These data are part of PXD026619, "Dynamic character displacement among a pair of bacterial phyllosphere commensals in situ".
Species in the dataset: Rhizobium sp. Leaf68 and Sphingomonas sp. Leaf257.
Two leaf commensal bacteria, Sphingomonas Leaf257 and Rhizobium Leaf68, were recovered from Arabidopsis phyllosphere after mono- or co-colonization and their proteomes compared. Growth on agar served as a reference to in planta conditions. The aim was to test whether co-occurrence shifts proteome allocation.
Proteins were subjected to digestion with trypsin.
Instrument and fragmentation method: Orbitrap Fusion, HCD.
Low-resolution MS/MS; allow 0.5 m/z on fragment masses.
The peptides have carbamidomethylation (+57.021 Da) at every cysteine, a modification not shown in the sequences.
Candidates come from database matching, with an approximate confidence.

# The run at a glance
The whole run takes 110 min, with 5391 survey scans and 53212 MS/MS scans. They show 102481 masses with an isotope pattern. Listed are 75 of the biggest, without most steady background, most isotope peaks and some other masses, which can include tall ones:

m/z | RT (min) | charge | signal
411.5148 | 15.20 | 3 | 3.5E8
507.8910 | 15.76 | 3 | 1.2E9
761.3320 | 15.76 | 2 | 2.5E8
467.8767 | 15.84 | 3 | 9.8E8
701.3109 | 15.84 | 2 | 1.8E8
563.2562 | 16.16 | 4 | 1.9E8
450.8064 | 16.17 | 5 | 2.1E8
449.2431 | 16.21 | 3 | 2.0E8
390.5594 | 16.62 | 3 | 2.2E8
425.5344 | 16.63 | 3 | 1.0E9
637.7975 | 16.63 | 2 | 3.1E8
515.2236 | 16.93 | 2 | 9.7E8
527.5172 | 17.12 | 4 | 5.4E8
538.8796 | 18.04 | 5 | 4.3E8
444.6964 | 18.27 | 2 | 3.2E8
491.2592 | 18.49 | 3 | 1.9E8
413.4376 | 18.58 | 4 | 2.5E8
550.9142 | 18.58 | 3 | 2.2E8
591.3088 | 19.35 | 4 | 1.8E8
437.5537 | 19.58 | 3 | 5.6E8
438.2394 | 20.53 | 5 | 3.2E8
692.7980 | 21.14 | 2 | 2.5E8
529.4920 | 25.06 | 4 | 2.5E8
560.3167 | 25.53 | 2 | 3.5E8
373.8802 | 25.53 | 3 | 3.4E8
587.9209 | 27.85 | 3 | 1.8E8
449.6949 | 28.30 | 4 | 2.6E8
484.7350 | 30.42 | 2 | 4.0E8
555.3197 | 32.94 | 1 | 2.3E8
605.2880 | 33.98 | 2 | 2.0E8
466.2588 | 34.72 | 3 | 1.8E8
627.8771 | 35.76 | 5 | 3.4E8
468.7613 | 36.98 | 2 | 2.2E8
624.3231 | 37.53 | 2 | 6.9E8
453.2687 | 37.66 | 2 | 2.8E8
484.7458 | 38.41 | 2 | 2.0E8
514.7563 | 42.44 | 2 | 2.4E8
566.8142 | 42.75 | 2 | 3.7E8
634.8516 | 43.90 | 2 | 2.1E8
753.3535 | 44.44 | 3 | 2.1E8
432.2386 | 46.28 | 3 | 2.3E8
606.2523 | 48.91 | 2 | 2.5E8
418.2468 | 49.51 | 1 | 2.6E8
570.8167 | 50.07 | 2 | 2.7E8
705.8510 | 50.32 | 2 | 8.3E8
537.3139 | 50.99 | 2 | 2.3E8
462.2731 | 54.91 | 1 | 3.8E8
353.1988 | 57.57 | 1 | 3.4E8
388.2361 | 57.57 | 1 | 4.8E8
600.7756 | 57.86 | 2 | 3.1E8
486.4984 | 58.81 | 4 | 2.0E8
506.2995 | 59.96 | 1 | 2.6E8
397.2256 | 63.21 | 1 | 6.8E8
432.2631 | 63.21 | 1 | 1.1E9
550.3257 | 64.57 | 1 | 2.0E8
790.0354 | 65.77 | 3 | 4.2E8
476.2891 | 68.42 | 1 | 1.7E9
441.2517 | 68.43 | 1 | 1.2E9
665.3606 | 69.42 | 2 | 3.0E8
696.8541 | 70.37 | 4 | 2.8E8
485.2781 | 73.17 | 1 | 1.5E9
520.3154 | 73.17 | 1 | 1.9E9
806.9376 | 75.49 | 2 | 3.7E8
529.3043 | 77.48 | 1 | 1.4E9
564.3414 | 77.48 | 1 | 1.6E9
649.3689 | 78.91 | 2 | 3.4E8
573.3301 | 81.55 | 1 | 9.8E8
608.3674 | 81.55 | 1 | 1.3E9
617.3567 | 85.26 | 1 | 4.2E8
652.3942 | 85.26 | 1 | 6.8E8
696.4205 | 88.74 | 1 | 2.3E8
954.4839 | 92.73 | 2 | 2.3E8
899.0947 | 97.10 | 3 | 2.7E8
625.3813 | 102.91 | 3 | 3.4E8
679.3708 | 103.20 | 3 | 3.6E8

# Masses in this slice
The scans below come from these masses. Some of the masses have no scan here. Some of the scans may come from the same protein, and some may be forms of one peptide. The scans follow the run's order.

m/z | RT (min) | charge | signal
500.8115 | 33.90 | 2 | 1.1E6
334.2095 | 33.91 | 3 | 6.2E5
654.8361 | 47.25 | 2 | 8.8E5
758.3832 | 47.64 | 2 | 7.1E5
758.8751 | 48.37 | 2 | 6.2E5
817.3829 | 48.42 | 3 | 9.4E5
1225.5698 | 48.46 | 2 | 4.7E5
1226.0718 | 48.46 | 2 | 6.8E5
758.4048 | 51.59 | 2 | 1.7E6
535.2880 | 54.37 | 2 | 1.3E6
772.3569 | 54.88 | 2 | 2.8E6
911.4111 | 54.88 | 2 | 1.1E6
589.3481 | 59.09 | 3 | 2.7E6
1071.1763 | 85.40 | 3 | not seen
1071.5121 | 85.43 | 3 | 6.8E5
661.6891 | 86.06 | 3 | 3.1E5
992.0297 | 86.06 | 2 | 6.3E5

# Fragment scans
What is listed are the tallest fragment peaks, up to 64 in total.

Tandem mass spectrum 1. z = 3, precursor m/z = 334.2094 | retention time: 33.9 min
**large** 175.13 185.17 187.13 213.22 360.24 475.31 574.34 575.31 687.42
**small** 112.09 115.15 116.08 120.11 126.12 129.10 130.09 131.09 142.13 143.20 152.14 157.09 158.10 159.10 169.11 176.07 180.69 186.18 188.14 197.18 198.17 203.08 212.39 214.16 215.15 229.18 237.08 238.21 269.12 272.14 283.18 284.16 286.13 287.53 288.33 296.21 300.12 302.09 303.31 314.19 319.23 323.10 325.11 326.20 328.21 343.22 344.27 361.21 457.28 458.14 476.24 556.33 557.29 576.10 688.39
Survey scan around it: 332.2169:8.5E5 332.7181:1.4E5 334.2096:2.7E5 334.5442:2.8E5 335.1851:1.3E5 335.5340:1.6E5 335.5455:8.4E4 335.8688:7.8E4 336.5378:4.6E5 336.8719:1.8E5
Matched peaks: y1-H2O (157.09), y1 (175.13), y3++ (180.69), a2 (187.13), b2-H2O (197.18), b2 (215.15), y4++ (238.21), y2 (303.31), b3 (314.19), y3-NH3 (343.22), y6++ (344.27), y3 (360.24), y3 M+1 (361.21), y4-H2O (457.28), y4 (475.31), y4 M+1 (476.24), y5-H2O (556.33), y5-NH3 (557.29), y5 (574.34), y5 M+1 (575.31), y6 (687.42), y6 M+1 (688.39)
Possible peptides:
1) TLVLVDGKR: firm, 99%

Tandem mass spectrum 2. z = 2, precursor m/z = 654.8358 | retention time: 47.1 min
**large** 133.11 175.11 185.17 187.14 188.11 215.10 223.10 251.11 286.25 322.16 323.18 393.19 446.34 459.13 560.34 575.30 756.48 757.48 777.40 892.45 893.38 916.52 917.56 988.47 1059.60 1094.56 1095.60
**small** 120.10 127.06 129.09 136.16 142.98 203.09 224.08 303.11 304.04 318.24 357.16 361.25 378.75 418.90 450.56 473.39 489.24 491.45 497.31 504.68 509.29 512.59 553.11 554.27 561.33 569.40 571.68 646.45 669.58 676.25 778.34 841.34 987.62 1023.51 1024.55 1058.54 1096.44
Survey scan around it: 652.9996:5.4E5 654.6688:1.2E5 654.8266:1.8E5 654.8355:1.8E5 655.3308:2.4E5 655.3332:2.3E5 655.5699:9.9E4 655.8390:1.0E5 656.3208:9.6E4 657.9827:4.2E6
Matched peaks: y1-H2O (129.09), imm. Y (136.16), a2 (223.10), b2 (251.11), b3 (322.16), y3 (361.25), y7++ (378.75), b4 (393.19), y4 (489.24), b5 (553.11), y5 (560.34), y7 (756.48), y7 M+1 (757.48), y8 (916.52), y9 (987.62), y10 (1058.54)
Possible peptides:
1) SYAACPVAQLTK: firm, 99%

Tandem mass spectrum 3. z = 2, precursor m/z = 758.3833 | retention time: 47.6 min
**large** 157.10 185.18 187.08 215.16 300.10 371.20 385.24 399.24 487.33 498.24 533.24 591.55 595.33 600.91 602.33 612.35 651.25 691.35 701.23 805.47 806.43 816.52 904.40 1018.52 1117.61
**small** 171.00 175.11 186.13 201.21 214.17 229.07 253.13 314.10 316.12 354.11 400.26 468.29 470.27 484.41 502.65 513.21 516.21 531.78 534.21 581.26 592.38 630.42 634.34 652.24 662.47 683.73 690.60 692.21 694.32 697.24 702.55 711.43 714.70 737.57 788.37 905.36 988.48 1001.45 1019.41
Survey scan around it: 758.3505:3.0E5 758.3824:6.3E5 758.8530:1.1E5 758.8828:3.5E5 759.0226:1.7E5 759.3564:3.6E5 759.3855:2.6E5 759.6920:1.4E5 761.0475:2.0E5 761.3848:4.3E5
Matched peaks: a2 or y1-H2O (157.10), y1 (175.11), b2 (185.18), b3 (300.10), a4 (371.20), b4 (399.24), b4 M+1 (400.26), a5 (470.27), b5 (498.24), y4-NH3 (516.21), y4 (533.24), y4 M+1 (534.21), b6-NH3 (595.33), b6 (612.35), y5 (634.34), y6 (691.35), y6 M+1 (692.21), b7-NH3 (694.32), b7 (711.43), y7-NH3 (788.37), y7 (805.47), y7 M+1 (806.43), y8 (904.40), y8 M+1 (905.36), y9-NH3 (1001.45), y9 (1018.52), y9 M+1 (1019.41), y10 (1117.61)
Possible peptides:
1) ALDVVNVNGTPTCR: firm, 99%

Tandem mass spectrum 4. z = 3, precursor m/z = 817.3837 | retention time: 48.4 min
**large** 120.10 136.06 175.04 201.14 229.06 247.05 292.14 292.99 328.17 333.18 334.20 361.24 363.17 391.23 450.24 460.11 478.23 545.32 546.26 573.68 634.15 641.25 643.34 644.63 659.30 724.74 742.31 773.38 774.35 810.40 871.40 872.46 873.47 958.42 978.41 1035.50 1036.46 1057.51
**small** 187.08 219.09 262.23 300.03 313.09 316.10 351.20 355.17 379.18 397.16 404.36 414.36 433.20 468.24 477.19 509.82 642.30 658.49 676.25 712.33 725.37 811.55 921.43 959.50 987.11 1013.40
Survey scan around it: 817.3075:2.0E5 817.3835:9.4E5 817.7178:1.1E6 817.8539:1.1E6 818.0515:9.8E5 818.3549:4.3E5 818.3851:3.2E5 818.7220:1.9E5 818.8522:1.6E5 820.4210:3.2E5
Matched peaks: imm. F (120.10), imm. Y (136.06), y1 (175.04), b3 (292.14), y3 (333.18), a4 (363.17), b4 (391.23), b5 (478.23), y5 (545.32), y5 M+1 (546.26), b14++ (644.63), y6 (659.30), b7 (676.25), y7 (773.38), y7 M+1 (774.35), y8 (872.46), y8 M+1 (873.47), y19++ (987.11), y9 (1035.50), y9 M+1 (1036.46)
Possible peptides:
1) SGFVSPTSGPNANAQYVNNPDGTR: good, 90%

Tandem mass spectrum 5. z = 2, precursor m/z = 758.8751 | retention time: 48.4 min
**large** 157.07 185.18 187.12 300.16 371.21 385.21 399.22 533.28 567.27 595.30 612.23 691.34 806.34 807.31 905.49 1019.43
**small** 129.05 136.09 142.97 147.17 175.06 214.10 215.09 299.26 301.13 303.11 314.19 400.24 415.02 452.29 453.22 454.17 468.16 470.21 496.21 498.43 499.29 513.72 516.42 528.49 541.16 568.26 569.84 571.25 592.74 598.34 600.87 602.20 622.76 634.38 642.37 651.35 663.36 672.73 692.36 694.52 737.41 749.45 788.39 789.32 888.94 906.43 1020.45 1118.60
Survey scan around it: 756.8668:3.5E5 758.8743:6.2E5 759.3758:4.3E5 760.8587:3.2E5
Against scan 3, the neutral mass is about 0.98 Da heavier. The peaks in common include that scan's b3, b4, b5, b6, y1, y4, y5 and y6.
Matched peaks: a2 or y1-H2O (157.07), y1 (175.06), b2 (185.18), b3 (300.16), a4 (371.21), b4 (399.22), b4 M+1 (400.24), y8++ (453.22), b5 (498.43), y4 (533.28), b6-NH3 (595.30), b6 (612.23), y5 (634.38), y6 (691.34), y6 M+1 (692.36), y7-H2O (788.39), y7 (806.34), y7 M+1 (807.31), y8 (905.49), y8 M+1 (906.43), y9 (1019.43), y9 M+1 (1020.45), y10 (1118.60)
Possible peptides:
1) ALDVVNVN(deam)GTPTCR: firm, 98%

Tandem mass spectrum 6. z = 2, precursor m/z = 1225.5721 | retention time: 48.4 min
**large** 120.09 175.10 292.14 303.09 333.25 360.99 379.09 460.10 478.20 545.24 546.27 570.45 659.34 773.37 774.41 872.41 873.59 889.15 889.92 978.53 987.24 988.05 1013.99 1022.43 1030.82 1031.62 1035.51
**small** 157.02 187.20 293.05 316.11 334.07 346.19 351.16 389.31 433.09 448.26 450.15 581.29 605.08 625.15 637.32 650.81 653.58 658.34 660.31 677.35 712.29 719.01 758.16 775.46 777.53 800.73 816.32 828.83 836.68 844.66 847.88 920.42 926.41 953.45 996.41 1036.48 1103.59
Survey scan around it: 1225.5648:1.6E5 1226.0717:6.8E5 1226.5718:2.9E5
The same neutral mass as scan 4, at another charge and at about the same time. Recurring here: that scan's y1, y3, y5, y6, y7, y8, y9 and y19++.
Matched peaks: imm. F (120.09), y1 (175.10), b3 (292.14), y3 (333.25), y4 (448.26), a5 (450.15), b5 (478.20), y5 (545.24), y5 M+1 (546.27), b7-H2O (658.34), y6 (659.34), y6 M+1 (660.31), y7 (773.37), y7 M+1 (774.41), y16++ (844.66), y8 (872.41), y8 M+1 (873.59), y19++ (987.24), y9 (1035.51), y9 M+1 (1036.48)
Possible peptides:
1) SGFVSPTSGPNANAQYVNNPDGTR: firm, 99%

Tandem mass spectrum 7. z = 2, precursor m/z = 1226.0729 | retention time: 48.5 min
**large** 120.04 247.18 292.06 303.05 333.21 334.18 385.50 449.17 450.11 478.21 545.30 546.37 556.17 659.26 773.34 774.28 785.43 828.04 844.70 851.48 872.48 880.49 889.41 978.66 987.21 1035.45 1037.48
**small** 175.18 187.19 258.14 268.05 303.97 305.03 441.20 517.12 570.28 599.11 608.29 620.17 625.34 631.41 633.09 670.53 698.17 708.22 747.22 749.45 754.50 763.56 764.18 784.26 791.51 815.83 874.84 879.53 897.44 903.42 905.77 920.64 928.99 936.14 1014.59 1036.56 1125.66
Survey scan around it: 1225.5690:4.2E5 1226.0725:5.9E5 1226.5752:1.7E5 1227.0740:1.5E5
Matched peaks: imm. F (120.04), y1 (175.18), y2-H2O (258.14), b3 (292.06), y3 (333.21), b5 (478.21), y5 (545.30), y5 M+1 (546.37), y6 (659.26), y7 (773.34), y15++ (815.83), y8 (872.48), a10 (889.41), y19++ (987.21), y9 (1035.45), y9 M+1 (1036.56)
Possible peptides:
1) SGFVSPTSGPNANAQYVNNPDGTR picked at isotope +1: good, 90%

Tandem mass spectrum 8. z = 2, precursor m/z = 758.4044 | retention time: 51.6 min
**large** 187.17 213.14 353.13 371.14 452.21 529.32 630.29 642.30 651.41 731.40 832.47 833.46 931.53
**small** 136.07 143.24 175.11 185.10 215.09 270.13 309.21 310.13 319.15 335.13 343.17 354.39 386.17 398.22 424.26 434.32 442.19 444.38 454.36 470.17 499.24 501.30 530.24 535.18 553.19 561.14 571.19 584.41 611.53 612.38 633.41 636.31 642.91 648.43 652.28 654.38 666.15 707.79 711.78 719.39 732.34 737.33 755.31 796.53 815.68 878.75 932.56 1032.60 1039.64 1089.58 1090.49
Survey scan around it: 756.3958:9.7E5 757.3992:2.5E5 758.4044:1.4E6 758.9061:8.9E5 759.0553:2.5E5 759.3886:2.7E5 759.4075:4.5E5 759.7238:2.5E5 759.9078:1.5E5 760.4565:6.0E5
Matched peaks: y1 (175.11), a2 (187.17), b2 (215.09), y3 (319.15), y5 (529.32), y5 M+1 (530.24), y6-H2O (612.38), y6 (630.29), y13-H2O++ (642.30), y13++ (651.41), y7 (731.40), y7 M+1 (732.34), y8 (832.47), y8 M+1 (833.46), y9 (931.53), y9 M+1 (932.56), y10 (1032.60), y11 (1089.58), y11 M+1 (1090.49)
Possible peptides:
1) TLPDGTVTTTPLGSR: firm, 99%

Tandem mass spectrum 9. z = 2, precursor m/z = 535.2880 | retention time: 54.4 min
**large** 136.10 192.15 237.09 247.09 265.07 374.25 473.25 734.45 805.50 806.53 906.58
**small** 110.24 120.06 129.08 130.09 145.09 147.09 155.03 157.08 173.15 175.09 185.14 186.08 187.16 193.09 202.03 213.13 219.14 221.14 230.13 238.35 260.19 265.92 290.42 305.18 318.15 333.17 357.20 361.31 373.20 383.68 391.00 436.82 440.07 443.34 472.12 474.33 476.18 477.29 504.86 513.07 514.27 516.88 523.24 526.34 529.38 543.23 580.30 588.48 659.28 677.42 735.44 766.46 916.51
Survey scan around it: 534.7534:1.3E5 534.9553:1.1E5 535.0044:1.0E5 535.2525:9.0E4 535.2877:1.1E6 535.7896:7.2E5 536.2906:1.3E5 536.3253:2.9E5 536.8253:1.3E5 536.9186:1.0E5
Matched peaks: imm. F (120.06), y1-H2O (129.08), y1 (147.09), a2 (237.09), b2-H2O (247.09), y2 (260.19), b2 (265.07), b3-H2O (318.15), y3-NH3 (357.20), y3 (374.25), y4 (473.25), y4 M+1 (474.33), parent-H2O++ (526.34), y6 (677.42), y7 (734.45), y7 M+1 (735.44), y8 (805.50), y8 M+1 (806.53), y9 (906.58)
Possible peptides:
1) YTAGGFVNLK: firm, 99%

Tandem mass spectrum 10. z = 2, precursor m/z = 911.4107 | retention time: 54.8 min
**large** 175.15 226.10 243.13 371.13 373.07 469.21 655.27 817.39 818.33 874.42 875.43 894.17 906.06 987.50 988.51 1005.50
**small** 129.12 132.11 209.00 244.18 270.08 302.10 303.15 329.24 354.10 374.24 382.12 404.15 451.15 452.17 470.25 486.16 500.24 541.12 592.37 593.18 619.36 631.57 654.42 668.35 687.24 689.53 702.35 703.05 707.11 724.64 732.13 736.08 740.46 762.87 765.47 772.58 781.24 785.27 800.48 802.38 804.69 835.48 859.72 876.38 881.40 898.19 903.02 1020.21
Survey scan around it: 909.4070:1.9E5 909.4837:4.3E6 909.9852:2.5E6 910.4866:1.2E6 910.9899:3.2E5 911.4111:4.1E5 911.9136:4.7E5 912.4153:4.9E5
Matched peaks: y1 (175.15), b2-NH3 (226.10), b2 (243.13), b3-NH3 (354.10), b3 (371.13), y3 (404.15), b4-NH3 (469.21), b4 (486.16), y5 (619.36), b5-NH3 (655.27), y6-H2O (702.35), y7 (817.39), b6 (835.48), y8 (874.42), y8 M+1 (875.43), y9 (987.50), y9 M+1 (988.51), b8 (1005.50)
Possible peptides:
1) NQQDWYLGPTSQNDR: firm, 99%

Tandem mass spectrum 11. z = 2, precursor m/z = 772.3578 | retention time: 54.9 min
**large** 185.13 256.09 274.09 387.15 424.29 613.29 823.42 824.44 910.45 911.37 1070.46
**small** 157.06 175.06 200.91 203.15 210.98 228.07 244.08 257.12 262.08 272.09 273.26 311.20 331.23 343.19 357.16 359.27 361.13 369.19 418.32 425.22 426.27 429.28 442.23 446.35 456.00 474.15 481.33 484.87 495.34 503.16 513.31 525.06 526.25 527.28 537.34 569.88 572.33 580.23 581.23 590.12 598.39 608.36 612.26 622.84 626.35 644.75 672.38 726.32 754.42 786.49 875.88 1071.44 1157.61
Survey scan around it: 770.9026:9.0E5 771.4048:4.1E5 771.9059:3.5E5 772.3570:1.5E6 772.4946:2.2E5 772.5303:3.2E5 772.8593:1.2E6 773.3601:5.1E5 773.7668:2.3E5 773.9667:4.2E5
Matched peaks: y1-H2O (157.06), y1 or a2 (175.06), b2-H2O (185.13), b2 (203.15), y2-H2O (244.08), b3-H2O (256.09), y2 (262.08), b3 (274.09), a4 (359.27), b4-H2O (369.19), b4 (387.15), y3 (425.22), a5 (446.35), y8++ (456.00), b5 (474.15), y4 (526.25), y5 (613.29), y6 (726.32), y7 (823.42), y7 M+1 (824.44), y8 (910.45), y8 M+1 (911.37), y9 (1070.46), y9 M+1 (1071.44), y10 (1157.61)
Possible peptides:
1) DSALSCSPLSTYSR: firm, 99%

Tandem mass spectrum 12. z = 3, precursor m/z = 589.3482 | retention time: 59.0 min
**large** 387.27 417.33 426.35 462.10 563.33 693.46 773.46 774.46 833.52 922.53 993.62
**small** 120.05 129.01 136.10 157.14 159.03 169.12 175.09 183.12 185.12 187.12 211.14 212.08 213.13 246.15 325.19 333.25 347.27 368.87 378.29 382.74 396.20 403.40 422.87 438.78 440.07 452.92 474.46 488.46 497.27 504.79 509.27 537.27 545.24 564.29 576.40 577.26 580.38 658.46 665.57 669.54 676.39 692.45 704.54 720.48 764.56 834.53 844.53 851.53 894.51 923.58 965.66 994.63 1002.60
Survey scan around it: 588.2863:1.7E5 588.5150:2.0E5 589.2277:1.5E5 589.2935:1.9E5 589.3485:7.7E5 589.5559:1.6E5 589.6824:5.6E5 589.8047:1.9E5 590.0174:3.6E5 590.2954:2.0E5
Matched peaks: y1-H2O (157.14), y1 (175.09), b2 (213.13), b6++ (347.27), b7++ (382.74), y7++ (387.27), b8-H2O++ (417.33), y8++ (422.87), b8++ (426.35), b9-H2O++ (452.92), b9++ or y4 (462.10), b10++ (497.27), y5 (563.33), y5 M+1 (564.29), b5 (580.38), y6-H2O (658.46), y6 (676.39), b6 (693.46), b7 (764.56), y7 (773.46), y7 M+1 (774.46), b8-H2O (833.52), y8 (844.53), b8 (851.53), b9 (922.53), b9 M+1 (923.58), b10 (993.62), b10 M+1 (994.63), y10 (1002.60)
Possible peptides:
1) IVRPNLASAAPITSVTR: firm, 99%

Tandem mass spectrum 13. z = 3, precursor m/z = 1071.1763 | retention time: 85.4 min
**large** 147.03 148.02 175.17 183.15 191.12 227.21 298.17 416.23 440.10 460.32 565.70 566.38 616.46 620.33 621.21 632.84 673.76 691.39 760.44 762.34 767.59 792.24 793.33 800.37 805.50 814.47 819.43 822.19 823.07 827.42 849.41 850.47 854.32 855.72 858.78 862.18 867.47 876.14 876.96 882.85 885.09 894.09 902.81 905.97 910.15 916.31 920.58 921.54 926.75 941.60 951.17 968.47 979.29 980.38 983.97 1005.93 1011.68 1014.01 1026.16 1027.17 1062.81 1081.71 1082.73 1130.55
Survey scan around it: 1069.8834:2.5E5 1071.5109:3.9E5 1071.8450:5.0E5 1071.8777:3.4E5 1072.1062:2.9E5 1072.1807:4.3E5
Matched peaks: y1 (175.17), y4 (416.23), y13++ (616.46), y6 (620.33), y6 M+1 (621.21), y7 (691.39), y8 (762.34), y17++ (823.07), y9 (849.41), y9 M+1 (850.47), b15++ (885.09), y10 (920.58), y10 M+1 (921.54), b16++ (941.60), y12 (1130.55)
Possible peptides:
1) LDGNYNFYNHNNTSNIVTPIASAAGFGSPR: good, 90%

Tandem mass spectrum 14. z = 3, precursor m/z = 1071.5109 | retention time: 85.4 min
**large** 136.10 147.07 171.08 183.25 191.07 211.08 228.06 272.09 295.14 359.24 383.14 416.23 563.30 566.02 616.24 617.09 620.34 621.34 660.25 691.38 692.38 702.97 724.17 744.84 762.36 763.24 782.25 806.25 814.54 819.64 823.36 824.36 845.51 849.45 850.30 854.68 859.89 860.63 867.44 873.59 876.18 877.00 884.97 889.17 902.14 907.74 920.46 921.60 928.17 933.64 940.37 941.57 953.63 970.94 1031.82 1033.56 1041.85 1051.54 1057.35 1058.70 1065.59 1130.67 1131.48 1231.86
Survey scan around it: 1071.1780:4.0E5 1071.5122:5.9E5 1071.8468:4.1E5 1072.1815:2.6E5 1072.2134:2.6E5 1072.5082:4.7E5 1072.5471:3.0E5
Matched peaks: imm. Y (136.10), b2-H2O (211.08), y2 (272.09), y3 (359.24), b4-NH3 (383.14), y4 (416.23), y5 or b5 (563.30), y12++ (566.02), y6 (620.34), b6-NH3 (660.25), y7 (691.38), y7 M+1 (692.38), y8 (762.36), y8 M+1 (763.24), y17++ (823.36), y9 (849.45), y18++ (873.59), b15++ (884.97), y10 (920.46), y10 M+1 (921.60), b16++ (941.57), y11 (1033.56), b18++ (1041.85), parent-H2O+++ (1065.59), y12 (1130.67), y12 M+1 (1131.48), y13 (1231.86)
Possible peptides:
1) LDGNYNFYNHNNTSNIVTPIASAAGFGSPR picked at isotope +1: fair, 75%

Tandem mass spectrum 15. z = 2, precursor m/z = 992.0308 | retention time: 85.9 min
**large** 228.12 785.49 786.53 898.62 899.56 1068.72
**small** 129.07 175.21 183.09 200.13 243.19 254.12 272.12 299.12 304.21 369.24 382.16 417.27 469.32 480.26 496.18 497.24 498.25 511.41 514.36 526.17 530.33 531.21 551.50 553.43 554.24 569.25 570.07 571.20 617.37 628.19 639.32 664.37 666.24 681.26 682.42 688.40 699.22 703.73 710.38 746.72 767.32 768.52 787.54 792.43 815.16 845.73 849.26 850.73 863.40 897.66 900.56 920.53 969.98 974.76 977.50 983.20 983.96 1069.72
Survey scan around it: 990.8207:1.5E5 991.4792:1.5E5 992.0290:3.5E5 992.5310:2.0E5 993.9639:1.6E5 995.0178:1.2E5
Matched peaks: y1 (175.21), b3-H2O (254.12), b3 (272.12), y2 (304.21), b4-H2O (382.16), y3 (417.27), b5-NH3 (497.24), b5 (514.36), y4 (530.33), b6-H2O (553.43), b6-NH3 (554.24), y5 (617.37), b7-NH3 (682.42), y6 (688.40), y7-NH3 (768.52), y7 (785.49), y7 M+1 (786.53), y15++ (792.43), y8 (898.62), y8 M+1 (899.56), y10 (1068.72), y10 M+1 (1069.72)
Possible peptides:
1) LGTQNGQDTGIIPASLLER: firm, 99%

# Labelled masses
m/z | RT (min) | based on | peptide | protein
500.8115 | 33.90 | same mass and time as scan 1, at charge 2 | TLVLVDGKR | TonB-dependent receptor (A0ABU5LRL9)
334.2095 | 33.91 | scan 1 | TLVLVDGKR | TonB-dependent receptor (A0ABU5LRL9)
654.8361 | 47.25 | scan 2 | SYAACPVAQLTK | TonB-dependent receptor (A0ABU5LRL9)
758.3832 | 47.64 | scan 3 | ALDVVNVNGTPTCR | TonB-dependent receptor (A0ABU5LRL9)
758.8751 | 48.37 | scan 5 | ALDVVNVN(deam)GTPTCR | TonB-dependent receptor (A0ABU5LRL9)
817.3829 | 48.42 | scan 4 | SGFVSPTSGPNANAQYVNNPDGTR | TonB-dependent receptor (A0ABU5LRL9)
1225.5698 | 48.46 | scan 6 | SGFVSPTSGPNANAQYVNNPDGTR | TonB-dependent receptor (A0ABU5LRL9)
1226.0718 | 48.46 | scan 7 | SGFVSPTSGPNANAQYVNNPDGTR picked at isotope +1 | TonB-dependent receptor (A0ABU5LRL9)
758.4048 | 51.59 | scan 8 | TLPDGTVTTTPLGSR | a variant or close relative of TonB-dependent receptor (A0ABU5LRL9)
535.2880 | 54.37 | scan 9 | YTAGGFVNLK | TonB-dependent receptor (A0ABU5LRL9)
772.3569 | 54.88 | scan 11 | DSALSCSPLSTYSR | TonB-dependent receptor (A0ABU5LRL9)
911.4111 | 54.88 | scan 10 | NQQDWYLGPTSQNDR | TonB-dependent receptor (A0ABU5LRL9)
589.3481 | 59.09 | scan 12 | IVRPNLASAAPITSVTR | TonB-dependent receptor (A0ABU5LRL9)
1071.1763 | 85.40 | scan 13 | LDGNYNFYNHNNTSNIVTPIASAAGFGSPR | TonB-dependent receptor (A0ABU5LRL9)
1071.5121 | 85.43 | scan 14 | LDGNYNFYNHNNTSNIVTPIASAAGFGSPR picked at isotope +1 (uncertain) | TonB-dependent receptor (A0ABU5LRL9), if the peptide is right
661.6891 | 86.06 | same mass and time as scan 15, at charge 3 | LGTQNGQDTGIIPASLLER | TonB-dependent receptor (A0ABU5LRL9)
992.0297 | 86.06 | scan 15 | LGTQNGQDTGIIPASLLER | TonB-dependent receptor (A0ABU5LRL9)

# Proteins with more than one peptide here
- Scans 1, 2, 3, 4, 5, 6, 7, 8, 9, 10, 11, 12, 13 and 15: 11 peptides of TonB-dependent receptor (N4G62_11075, A0ABU5LRL9, Sphingomonas sanguinis) or of its close relatives. Scan 14 may belong here too.